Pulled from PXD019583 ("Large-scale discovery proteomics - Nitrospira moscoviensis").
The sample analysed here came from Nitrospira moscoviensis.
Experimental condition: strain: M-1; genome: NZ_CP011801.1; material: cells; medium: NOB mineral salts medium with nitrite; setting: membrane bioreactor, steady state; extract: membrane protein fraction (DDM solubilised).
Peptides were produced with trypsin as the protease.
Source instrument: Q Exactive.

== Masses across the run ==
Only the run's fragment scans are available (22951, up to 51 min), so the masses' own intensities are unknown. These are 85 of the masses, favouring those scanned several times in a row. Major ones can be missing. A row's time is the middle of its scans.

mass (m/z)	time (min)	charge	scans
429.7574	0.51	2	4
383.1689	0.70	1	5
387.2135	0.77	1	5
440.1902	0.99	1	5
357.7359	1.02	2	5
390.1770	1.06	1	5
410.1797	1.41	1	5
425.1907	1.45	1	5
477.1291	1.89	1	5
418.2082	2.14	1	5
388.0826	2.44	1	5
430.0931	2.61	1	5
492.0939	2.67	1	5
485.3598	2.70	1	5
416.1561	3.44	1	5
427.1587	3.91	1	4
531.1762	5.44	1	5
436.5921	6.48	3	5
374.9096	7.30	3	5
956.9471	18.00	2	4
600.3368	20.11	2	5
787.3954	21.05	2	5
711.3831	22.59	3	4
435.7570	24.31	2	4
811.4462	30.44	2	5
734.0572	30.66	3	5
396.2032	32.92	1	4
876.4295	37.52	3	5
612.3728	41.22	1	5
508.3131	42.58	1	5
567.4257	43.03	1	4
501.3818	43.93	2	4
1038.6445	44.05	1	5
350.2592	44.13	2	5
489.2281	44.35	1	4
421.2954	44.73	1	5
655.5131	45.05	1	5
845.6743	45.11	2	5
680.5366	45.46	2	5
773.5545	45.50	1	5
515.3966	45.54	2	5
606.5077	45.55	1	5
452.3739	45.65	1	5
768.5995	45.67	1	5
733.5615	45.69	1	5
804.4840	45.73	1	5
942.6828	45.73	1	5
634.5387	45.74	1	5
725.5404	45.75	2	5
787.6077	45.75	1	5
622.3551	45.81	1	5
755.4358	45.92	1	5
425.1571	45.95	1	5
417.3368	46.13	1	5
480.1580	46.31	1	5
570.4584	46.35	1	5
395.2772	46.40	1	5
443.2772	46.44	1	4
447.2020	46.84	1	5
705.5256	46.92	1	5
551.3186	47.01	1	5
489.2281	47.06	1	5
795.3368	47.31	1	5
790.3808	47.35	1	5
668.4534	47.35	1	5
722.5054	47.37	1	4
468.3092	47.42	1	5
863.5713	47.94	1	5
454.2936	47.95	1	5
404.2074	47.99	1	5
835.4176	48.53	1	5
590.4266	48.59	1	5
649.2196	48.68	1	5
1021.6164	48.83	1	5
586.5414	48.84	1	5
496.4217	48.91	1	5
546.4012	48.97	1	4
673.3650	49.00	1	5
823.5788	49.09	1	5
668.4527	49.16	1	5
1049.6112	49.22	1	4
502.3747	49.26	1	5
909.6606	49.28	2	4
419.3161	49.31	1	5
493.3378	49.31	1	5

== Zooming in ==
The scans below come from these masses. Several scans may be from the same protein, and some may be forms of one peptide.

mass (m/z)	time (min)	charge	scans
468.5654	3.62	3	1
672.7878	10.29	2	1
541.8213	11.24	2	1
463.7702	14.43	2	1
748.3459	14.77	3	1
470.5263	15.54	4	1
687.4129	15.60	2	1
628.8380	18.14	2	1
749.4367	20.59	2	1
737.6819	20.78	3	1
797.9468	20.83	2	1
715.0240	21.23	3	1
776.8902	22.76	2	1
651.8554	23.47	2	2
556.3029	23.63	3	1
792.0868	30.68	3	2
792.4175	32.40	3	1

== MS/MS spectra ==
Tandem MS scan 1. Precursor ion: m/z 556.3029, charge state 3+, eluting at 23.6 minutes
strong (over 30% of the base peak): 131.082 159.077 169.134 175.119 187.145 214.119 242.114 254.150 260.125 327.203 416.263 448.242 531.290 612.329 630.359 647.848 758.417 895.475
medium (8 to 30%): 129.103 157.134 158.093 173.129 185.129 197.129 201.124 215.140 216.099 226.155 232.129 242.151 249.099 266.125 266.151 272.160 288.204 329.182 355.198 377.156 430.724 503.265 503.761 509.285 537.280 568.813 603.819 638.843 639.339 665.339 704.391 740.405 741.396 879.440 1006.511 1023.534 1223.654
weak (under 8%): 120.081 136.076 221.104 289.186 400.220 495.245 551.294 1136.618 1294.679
Fragment matches: 175.12 y1, 288.20 y2, 416.26 y3, 531.29 y4, 266.15 y4^2, 630.36 y5, 758.42 y6, 895.48 y7, 448.24 y7^2, 1023.53 y8, 1223.65 y10, 612.33 y10^2, 1294.68 y11, 647.85 y11^2, 704.39 y12^2, 159.08 b2, 260.13 b3, 1136.62 b11, 568.81 b11^2, 158.09 y1-NH3, 740.41 y6-H2O, 741.40 y6-NH3, 1006.51 y8-NH3, 503.27 y8-H2O^2, 503.76 y8-NH3^2, 603.82 y10-NH3^2, 638.84 y11-H2O^2, 639.34 y11-NH3^2, 242.11 b3-H2O, 355.20 b4-H2O, 131.08 a2, 232.13 a3, 157.13 internal IA-CO, 173.13 internal SL-CO, 185.13 internal IA, 187.15 internal TI-CO, 197.13 internal TI-H2O, 201.12 internal SL, 215.14 internal TI, 242.15 internal LQ, 254.15 internal GTI-H2O, 266.13 internal QH, 272.16 internal GTI, 329.18 internal SLQ, 400.22 internal ASLQ
Candidates:
1. TGTIASLQHQVDQLR | 99%

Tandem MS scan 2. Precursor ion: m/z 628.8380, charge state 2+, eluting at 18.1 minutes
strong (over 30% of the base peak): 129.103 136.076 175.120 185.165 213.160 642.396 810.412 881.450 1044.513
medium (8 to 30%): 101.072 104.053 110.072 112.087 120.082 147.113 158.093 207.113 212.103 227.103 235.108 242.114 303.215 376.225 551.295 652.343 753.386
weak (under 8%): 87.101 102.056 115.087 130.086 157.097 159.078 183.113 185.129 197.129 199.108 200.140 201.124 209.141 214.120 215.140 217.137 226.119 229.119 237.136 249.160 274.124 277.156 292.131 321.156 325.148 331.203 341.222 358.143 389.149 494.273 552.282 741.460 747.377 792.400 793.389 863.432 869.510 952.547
Fragment matches: 175.12 y1, 494.27 y4, 551.30 y5, 652.34 y6, 753.39 y7, 810.41 y8, 881.45 y9, 1044.51 y10, 213.16 b2, 376.23 b3, 158.09 y1-NH3, 321.16 y2-NH3, 792.40 y8-H2O, 793.39 y8-NH3, 863.43 y9-H2O, 185.17 a2, 129.10 internal GV-CO, 157.10 internal GV, 159.08 internal GT, 207.11 internal YA-CO, 214.12 internal GGV, 235.11 internal YA, 249.16 internal LY-CO, 277.16 internal LY, 292.13 internal YAG, 112.09 immonium R-NH3, 136.08 immonium Y
Candidates:
1. VLYAGTTGGVYR | 99%

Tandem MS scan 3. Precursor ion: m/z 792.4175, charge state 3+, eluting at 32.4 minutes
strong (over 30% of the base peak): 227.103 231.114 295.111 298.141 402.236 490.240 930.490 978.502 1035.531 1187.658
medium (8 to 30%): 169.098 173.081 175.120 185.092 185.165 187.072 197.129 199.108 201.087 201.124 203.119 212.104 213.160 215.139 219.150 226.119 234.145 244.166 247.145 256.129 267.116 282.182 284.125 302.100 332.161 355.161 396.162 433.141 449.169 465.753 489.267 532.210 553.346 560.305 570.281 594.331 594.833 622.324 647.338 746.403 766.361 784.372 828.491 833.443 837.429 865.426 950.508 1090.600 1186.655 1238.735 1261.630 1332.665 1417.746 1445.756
Fragment matches: 234.15 y2, 402.24 y4, 489.27 y5, 560.31 y6, 647.34 y7, 746.40 y8, 833.44 y9, 930.49 y10, 465.75 y10^2, 622.32 y13^2, 490.24 b4, 766.36 b6, 865.43 b7, 978.50 b8, 1035.53 b9, 1261.63 b11, 1332.67 b12, 1445.76 b13, 837.43 a7, 950.51 a8, 1417.75 a13, 256.13 internal ASP, 282.18 internal ALP, 284.13 internal GPE, 298.14 internal PEA, 355.16 internal GPEA
Candidates:
1. ARFN[Deamidated]EFVLGPEALPSVSASPASK | 90%

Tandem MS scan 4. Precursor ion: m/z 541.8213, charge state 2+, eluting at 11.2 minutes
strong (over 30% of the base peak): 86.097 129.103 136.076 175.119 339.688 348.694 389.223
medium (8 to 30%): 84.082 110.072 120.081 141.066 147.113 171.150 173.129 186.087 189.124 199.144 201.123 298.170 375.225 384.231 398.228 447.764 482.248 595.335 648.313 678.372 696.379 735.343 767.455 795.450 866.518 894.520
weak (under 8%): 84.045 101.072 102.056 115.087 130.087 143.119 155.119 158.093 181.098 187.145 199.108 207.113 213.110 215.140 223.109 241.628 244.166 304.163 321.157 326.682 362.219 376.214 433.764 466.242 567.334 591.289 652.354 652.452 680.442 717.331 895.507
Fragment matches: 189.12 y2, 482.25 b4, 595.34 b5, 298.17 b5^2, 696.38 b6, 348.69 b6^2, 795.45 b7, 398.23 b7^2, 894.52 b8, 447.76 b8^2, 678.37 b6-H2O, 339.69 b6-H2O^2, 389.22 b7-H2O^2, 567.33 a5, 767.46 a7, 866.52 a8, 171.15 internal VV-CO, 173.13 internal TV-CO, 187.15 internal IT-CO, 199.14 internal VV, 201.12 internal TV, 215.14 internal IT, 86.10 immonium L/I, 110.07 immonium H
Candidates:
1. RTSHITVVVA | 95%

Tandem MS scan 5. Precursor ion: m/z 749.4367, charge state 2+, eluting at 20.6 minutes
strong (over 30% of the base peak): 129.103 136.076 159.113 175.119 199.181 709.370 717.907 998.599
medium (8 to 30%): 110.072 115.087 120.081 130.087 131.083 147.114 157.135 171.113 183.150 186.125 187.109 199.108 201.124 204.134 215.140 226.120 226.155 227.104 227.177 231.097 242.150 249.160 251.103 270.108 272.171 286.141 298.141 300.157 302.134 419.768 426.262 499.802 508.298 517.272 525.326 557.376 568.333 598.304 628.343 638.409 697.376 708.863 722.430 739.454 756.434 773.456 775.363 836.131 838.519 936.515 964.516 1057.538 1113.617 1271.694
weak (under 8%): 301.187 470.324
Fragment matches: 175.12 y1, 557.38 y5, 773.46 y7, 998.60 y9, 499.80 y9^2, 1113.62 y10, 1271.69 y12, 227.18 b2, 756.43 y7-NH3, 199.18 a2, 300.16 internal DIA
Candidates:
1. LIGTDPKTDIAVVR | 90%

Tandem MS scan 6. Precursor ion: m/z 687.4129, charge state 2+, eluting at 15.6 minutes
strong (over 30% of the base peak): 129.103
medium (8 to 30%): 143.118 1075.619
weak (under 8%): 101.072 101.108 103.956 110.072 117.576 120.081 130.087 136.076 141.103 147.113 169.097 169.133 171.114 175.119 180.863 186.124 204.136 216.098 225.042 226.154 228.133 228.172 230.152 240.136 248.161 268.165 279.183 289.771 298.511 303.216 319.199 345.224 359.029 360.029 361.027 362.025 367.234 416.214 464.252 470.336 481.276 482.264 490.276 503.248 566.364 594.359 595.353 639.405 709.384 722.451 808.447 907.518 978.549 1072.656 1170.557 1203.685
Fragment matches: 147.11 y1, 248.16 y2, 319.20 y3, 482.26 y4, 595.35 y5, 709.38 y6, 808.45 y7, 907.52 y8, 978.55 y9, 1075.62 y10, 171.11 b2, 566.36 b6, 129.10 y1-H2O, 130.09 y1-NH3, 230.15 y2-H2O, 464.25 y4-H2O, 481.28 y9-NH3^2, 143.12 a2, 268.17 internal PAV, 367.23 internal PAVV, 594.36 internal PAVVNI, 101.11 immonium K, 136.08 immonium Y
Candidates:
1. AVKPAVVNIYATK | 99%

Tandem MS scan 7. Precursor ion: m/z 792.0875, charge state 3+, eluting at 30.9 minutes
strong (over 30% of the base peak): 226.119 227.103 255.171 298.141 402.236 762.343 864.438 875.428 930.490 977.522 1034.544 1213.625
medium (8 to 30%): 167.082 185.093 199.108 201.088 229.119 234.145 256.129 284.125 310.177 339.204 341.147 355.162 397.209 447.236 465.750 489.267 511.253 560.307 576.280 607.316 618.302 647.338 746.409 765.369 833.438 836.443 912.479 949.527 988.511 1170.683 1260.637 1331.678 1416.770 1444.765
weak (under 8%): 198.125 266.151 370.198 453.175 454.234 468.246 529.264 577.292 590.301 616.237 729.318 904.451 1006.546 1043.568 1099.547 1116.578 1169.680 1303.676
Relative to scan 3, this peptide measures about 0.99 Da lighter. The peaks in common include scan 3's y4, y5, y6, y7, y8, y9, y10 and y10^2. Shifted by that mass: that scan's b6 to 765.37, b7 to 864.44, b8 to 977.52, b9 to 1034.54, b11 to 1260.64.
Fragment matches: 234.15 y2, 402.24 y4, 489.27 y5, 560.31 y6, 647.34 y7, 746.41 y8, 833.44 y9, 930.49 y10, 465.75 y10^2, 1043.57 y11, 618.30 b5, 765.37 b6, 864.44 b7, 977.52 b8, 1034.54 b9, 1260.64 b11, 1331.68 b12, 1444.77 b13, 912.48 y10-H2O, 836.44 a7, 949.53 a8, 1006.55 a9, 1303.68 a12, 1416.77 a13, 167.08 internal PS-H2O, 185.09 internal PS, 199.11 internal PE-CO, 201.09 internal EA, 227.10 internal PE, 256.13 internal ASP, 284.13 internal GPE, 298.14 internal PEA, 355.16 internal GPEA, 397.21 internal LGPE, 529.26 internal PSVSAS
Candidates:
1. ARFNEFVLGPEALPSVSASPASK | 99%

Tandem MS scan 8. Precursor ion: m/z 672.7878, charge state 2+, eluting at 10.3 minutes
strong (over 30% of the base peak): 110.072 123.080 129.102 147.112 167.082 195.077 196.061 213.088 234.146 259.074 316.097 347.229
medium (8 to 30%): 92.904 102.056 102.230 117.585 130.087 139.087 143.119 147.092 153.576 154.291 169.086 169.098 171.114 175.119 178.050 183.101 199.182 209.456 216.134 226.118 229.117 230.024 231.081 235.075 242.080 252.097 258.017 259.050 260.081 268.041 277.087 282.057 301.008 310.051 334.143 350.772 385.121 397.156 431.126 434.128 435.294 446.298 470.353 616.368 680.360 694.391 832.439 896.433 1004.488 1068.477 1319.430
Fragment matches: 147.11 y1, 234.15 y2, 347.23 y3, 446.30 y4, 680.36 y6, 896.43 y8, 1068.48 y10, 277.09 b2, 129.10 y1-H2O, 130.09 y1-NH3, 216.13 y2-H2O, 616.37 y6-CH4SO, 832.44 y8-CH4SO, 1004.49 y10-CH4SO, 213.09 b2-CH4SO, 259.07 b2-H2O, 316.10 b3-H2O, 431.13 b4-H2O, 102.06 a1, 334.14 internal SM[Oxidation]V
Candidates:
1. EM[Oxidation]GDSESM[Oxidation]VISK | 99%

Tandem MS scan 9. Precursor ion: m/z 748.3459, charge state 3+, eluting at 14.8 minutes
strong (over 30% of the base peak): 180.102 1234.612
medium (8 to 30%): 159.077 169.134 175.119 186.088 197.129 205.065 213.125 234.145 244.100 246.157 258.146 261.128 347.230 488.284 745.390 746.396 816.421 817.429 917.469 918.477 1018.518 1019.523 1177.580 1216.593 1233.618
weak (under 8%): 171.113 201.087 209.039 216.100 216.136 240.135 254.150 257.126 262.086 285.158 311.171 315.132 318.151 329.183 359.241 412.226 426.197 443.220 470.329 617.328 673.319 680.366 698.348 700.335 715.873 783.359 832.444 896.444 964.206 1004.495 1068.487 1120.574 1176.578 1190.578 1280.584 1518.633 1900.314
Relative to scan 8, this peptide measures about 898.45 Da heavier. Shared peaks include scan 8's y2, y3, y6, y8 and y10.
Fragment matches: 234.15 y2, 347.23 y3, 680.37 y6, 896.44 y8, 1068.49 y10, 159.08 b2, 258.15 b3, 329.18 b4, 216.14 y2-H2O, 832.44 y8-CH4SO, 1004.50 y10-CH4SO, 240.14 b3-H2O, 311.17 b4-H2O, 426.20 b5-NH3
Candidates:
1. SAVANAEQKEM[Oxidation]GDSESM[Oxidation]VISK | 90%
Probable second peptide in the scan: LM[Oxidation]GGTTTAQEEIAR [z=2] - 175.12 y1, 246.16 y2, 261.13 b2, 318.15 b3, 359.24 y3, 488.28 y4, 617.33 y5, 745.39 y6, 816.42 y7, 917.47 y8, 1018.52 y9, 1233.62 y12

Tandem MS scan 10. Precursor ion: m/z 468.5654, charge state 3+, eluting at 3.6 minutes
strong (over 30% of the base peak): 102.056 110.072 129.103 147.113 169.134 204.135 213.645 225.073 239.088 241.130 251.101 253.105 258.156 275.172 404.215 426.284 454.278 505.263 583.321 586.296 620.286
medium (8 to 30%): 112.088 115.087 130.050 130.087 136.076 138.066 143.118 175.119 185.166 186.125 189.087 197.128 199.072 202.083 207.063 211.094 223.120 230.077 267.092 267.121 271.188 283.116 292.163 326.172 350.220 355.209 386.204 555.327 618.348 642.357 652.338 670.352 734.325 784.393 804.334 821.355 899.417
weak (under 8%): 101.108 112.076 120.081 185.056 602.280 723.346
Fragment matches: -
Candidates: unassigned

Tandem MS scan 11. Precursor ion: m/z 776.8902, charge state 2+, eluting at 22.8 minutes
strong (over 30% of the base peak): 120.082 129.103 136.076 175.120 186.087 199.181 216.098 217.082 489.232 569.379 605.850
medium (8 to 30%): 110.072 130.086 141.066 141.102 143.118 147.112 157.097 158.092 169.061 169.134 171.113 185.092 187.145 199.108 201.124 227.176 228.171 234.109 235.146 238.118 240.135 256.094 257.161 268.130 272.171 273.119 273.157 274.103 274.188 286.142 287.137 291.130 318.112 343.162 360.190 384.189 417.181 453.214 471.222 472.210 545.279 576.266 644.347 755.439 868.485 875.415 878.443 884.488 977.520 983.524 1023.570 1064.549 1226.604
Fragment matches: 234.11 y2, 291.13 y3, 489.23 y5, 576.27 y6, 228.17 b2, 545.28 b5, 644.35 b6, 878.44 b8, 977.52 b9, 1064.55 b10, 216.10 y2-H2O, 217.08 y2-NH3, 273.12 y3-H2O, 274.10 y3-NH3, 471.22 y5-H2O, 472.21 y5-NH3, 268.13 internal SPT-H2O, 286.14 internal SPT, 287.14 internal TGQ, 318.11 internal EGM, 343.16 internal SPTG, 384.19 internal PTGQ, 417.18 internal EGMV, 120.08 immonium F
Candidates:
1. VKEGMVFSVSPTGQS | 99%
Probable second peptide in the scan: ILDGLREGEPVVVR [z=2] - 175.12 y1, 227.18 b2, 274.19 y2, 569.38 y5, 755.44 y7, 884.49 y8, 983.52 b9

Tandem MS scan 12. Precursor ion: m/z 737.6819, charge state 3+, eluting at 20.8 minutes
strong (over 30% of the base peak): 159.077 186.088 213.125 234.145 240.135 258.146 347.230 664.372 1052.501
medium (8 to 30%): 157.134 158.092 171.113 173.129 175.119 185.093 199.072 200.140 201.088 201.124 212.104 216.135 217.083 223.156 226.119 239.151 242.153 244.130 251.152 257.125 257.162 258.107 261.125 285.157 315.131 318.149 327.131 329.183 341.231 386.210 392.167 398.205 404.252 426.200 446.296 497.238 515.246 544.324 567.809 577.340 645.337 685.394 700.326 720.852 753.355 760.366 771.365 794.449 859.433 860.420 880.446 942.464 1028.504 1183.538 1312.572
Against scan 9, this peptide measures about 31.99 Da lighter. The peaks in common include that scan's b2, b3, b4, y2 and y3.
Fragment matches: 234.15 y2, 347.23 y3, 446.30 y4, 577.34 y5, 664.37 y6, 880.45 y8, 1052.50 y10, 1183.54 y11, 1312.57 y12, 159.08 b2, 258.15 b3, 329.18 b4, 771.37 b8, 1028.50 b10, 216.14 y2-H2O, 240.14 b3-H2O, 426.20 b5-NH3, 497.24 b6-NH3, 753.36 b8-H2O, 158.09 internal AN-CO, 171.11 internal AV, 173.13 internal IS-CO, 186.09 internal AN, 199.07 internal SE-H2O, 201.09 internal AE, 201.12 internal IS, 217.08 internal SE, 257.13 internal ANA, 257.16 internal QK, 258.11 internal EQ, 285.16 internal VAN, 315.13 internal NAE, 318.15 internal SMV, 515.25 internal EQKE
Candidates:
1. SAVANAEQKEMGDSESMVISK | 99%
Probable second peptide in the scan: ALRPQIDKGNIM[Oxidation]VDLNNER [z=3] - 175.12 y1, 341.23 b3, 645.34 y5, 760.37 y6, 794.45 b7, 859.43 y7

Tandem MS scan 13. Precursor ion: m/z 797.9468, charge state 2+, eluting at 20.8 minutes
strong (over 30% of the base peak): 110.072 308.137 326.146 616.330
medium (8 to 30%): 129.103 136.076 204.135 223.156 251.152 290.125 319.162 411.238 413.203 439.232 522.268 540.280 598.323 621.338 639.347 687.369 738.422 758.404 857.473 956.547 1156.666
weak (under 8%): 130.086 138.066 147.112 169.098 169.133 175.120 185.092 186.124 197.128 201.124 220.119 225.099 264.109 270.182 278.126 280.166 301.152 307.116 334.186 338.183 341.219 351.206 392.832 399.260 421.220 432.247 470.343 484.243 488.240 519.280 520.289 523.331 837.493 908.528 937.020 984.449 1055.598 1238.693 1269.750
Fragment matches: 147.11 y1, 204.14 y2, 319.16 y3, 432.25 y4, 519.28 y5, 616.33 y6, 687.37 y7, 758.40 y8, 857.47 y9, 956.55 y10, 1055.60 y11, 1156.67 y12, 1269.75 y13, 326.15 b3, 439.23 b4, 540.28 b5, 639.35 b6, 738.42 b7, 837.49 b8, 908.53 b9, 129.10 y1-H2O, 130.09 y1-NH3, 186.12 y2-H2O, 301.15 y3-H2O, 598.32 y6-H2O, 308.14 b3-H2O, 421.22 b4-H2O, 522.27 b5-H2O, 621.34 b6-H2O, 411.24 a4, 169.10 internal AP, 185.09 internal PS, 201.12 internal TV, 223.16 internal HI-CO, 225.10 internal SH, 251.15 internal HI, 270.18 internal VVA, 338.18 internal SHI, 341.22 internal VVAA, 399.26 internal TVVV, 413.20 internal PSLD, 110.07 immonium H
Candidates:
1. TSHITVVVAAPSLDGK | 99%

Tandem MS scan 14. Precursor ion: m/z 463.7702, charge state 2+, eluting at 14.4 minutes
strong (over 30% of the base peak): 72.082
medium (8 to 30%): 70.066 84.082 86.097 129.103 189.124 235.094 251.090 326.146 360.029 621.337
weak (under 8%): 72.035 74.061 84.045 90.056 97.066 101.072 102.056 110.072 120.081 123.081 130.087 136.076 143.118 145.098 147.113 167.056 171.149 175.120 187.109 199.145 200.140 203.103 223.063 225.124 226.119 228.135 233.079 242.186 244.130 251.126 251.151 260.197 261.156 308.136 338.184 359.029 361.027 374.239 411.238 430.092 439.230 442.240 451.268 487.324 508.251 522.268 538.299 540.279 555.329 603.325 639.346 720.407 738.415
Against scan 4, this peptide measures about 156.10 Da lighter. The peaks in common include that scan's y2. Shifted by that mass: that scan's b4 to 326.15 (b3 here), b5 to 439.23 (b4 here), b6 to 540.28 (b5 here), b7 to 639.35 (b6 here), b8 to 738.42 (b7 here).
Fragment matches: 90.06 y1, 189.12 y2, 326.15 b3, 439.23 b4, 540.28 b5, 639.35 b6, 738.42 b7, 308.14 b3-H2O, 522.27 b5-H2O, 621.34 b6-H2O, 720.41 b7-H2O, 74.06 a1, 411.24 a4, 171.15 internal VV-CO, 199.15 internal VV, 251.15 internal HI, 338.18 internal SHI, 451.27 internal HITV, 72.08 immonium V, 86.10 immonium L/I, 110.07 immonium H
Candidates:
1. TSHITVVVA | 99%

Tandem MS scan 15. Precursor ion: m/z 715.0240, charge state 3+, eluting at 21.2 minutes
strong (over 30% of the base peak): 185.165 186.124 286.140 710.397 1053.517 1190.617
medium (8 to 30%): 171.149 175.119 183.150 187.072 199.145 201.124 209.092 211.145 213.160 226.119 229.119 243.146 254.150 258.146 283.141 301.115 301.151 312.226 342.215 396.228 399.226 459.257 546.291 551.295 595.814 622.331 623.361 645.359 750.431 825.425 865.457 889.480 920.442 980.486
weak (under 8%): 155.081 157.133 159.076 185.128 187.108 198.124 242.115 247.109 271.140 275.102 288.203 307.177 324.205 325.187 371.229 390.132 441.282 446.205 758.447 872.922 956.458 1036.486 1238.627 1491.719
Fragment matches: 175.12 y1, 288.20 y2, 623.36 y5, 710.40 y6, 825.43 y7, 956.46 y8, 1053.52 y9, 1238.63 y11, 872.92 y15^2, 187.07 b2, 286.14 b3, 399.23 b4, 1036.49 y9-NH3, 159.08 a2, 258.15 a3, 371.23 a4, 301.15 internal DGK, 312.23 internal VIV
Candidates:
1. ADVIVEYDGKPMDSPTHLR | 99%
Probable second peptide in the scan: NKVVLVNGEPLDDKAFTQR [z=3] - 243.15 b2, 342.22 b3, 441.28 b4, 551.30 y4, 622.33 y5, 750.43 y6, 865.46 y7, 980.49 y8, 1190.62 y10

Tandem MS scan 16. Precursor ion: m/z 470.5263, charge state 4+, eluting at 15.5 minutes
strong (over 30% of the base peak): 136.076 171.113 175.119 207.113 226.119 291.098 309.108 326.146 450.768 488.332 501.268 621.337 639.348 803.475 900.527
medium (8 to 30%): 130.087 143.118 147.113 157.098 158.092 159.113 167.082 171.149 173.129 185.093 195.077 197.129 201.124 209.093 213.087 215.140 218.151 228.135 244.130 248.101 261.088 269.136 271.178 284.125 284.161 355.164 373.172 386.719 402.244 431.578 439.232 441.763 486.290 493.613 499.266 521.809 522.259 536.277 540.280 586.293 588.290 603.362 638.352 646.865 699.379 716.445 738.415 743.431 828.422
Against scan 13, the neutral mass is about 284.20 Da heavier. Shared peaks include that scan's b3, b4, b5, b6, b7 and y1. Shifted by that mass: scan 13's y2 to 488.33 (y4 here), y3 to 603.36 (y5 here), y4 to 716.45 (y6 here), y5 to 803.48 (y7 here), y6 to 900.53 (y8 here).
Fragment matches: 147.11 y1, 488.33 y4, 603.36 y5, 716.45 y6, 803.48 y7, 402.24 y7^2, 900.53 y8, 450.77 y8^2, 486.29 y9^2, 521.81 y10^2, 326.15 b3, 439.23 b4, 540.28 b5, 639.35 b6, 738.42 b7, 130.09 y1-NH3, 441.76 y8-H2O^2, 621.34 b6-H2O, 373.17 internal SLDG
Candidates:
1. TSHITVVVAAPSLDGKRK | 99%

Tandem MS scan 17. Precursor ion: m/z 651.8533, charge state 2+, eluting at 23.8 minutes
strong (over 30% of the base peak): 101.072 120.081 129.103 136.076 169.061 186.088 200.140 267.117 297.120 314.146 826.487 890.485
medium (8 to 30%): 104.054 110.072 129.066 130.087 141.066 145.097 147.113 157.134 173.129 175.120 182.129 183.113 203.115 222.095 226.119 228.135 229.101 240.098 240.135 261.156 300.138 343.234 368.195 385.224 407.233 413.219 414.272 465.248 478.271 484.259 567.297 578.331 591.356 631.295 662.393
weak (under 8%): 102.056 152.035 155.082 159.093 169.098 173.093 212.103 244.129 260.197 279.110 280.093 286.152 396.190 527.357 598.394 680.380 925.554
Fragment matches: 147.11 y1, 260.20 y2, 407.23 y3, 478.27 y4, 591.36 y5, 662.39 y6, 890.49 y8, 186.09 b2, 314.15 b3, 413.22 b4, 129.10 y1-H2O, 130.09 y1-NH3, 343.23 y3-CH4SO, 414.27 y4-CH4SO, 527.36 y5-CH4SO, 598.39 y6-CH4SO, 826.49 y8-CH4SO, 925.55 y9-CH4SO, 169.06 b2-NH3, 297.12 b3-NH3, 396.19 b4-NH3, 286.15 a3, 300.14 internal PMA, 484.26 internal PMALA, 631.30 internal PMALAM[Oxidation], 101.07 immonium Q, 104.05 immonium M
Candidates:
1. GQQVPMALAM[Oxidation]LK | 99%

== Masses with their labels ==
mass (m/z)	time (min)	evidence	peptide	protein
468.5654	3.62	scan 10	no label	-
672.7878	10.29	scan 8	EM[Oxidation]GDSESM[Oxidation]VISK	rplV
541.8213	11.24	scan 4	RTSHITVVVA	rplV
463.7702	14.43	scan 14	TSHITVVVA	rplV
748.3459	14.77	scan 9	SAVANAEQKEM[Oxidation]GDSESM[Oxidation]VISK	rplV
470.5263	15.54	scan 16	TSHITVVVAAPSLDGKRK	rplV
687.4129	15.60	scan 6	AVKPAVVNIYATK	Putative periplasmic serine endoprotease DegP-like (A0A0K2GG75)
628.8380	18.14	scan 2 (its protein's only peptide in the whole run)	VLYAGTTGGVYR	BNR repeat protein (A0A0K2G7F3) (rests on one peptide)
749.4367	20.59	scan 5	LIGTDPKTDIAVVR	Putative periplasmic serine endoprotease DegP-like (A0A0K2GG75)
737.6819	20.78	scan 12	SAVANAEQKEMGDSESMVISK	rplV
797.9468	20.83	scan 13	TSHITVVVAAPSLDGK	rplV
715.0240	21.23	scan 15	ADVIVEYDGKPMDSPTHLR	Putative periplasmic serine endoprotease DegP-like (A0A0K2GG75)
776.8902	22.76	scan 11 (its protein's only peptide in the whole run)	VKEGMVFSVSPTGQS	Multi-ubiquitin domain-containing protein (A0A0K2GAN8) (rests on one peptide)
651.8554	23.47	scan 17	GQQVPMALAM[Oxidation]LK	rplV
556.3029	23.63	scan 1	TGTIASLQHQVDQLR	Putative Murein lipoprotein (Modular protein) (A0A0K2GBY7)
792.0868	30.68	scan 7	ARFNEFVLGPEALPSVSASPASK	Lipoprotein (A0A0K2GGW7)
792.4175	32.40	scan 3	ARFN[Deamidated]EFVLGPEALPSVSASPASK	Lipoprotein (A0A0K2GGW7)

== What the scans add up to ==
- Scans 4, 8, 9, 12, 13, 14, 16 and 17: 7 peptides of Large ribosomal subunit protein uL22 (rplV, A0A0K2G9U8). These scans cover residues 27-38, 54-74 and 100-118 of its 118 residues.
- Scans 5, 6 and 15: 3 peptides of Putative periplasmic serine endoprotease DegP-like (NITMOv2_3472, A0A0K2GG75). These scans cover residues 80-92, 172-185 and 350-368 of its 513 residues.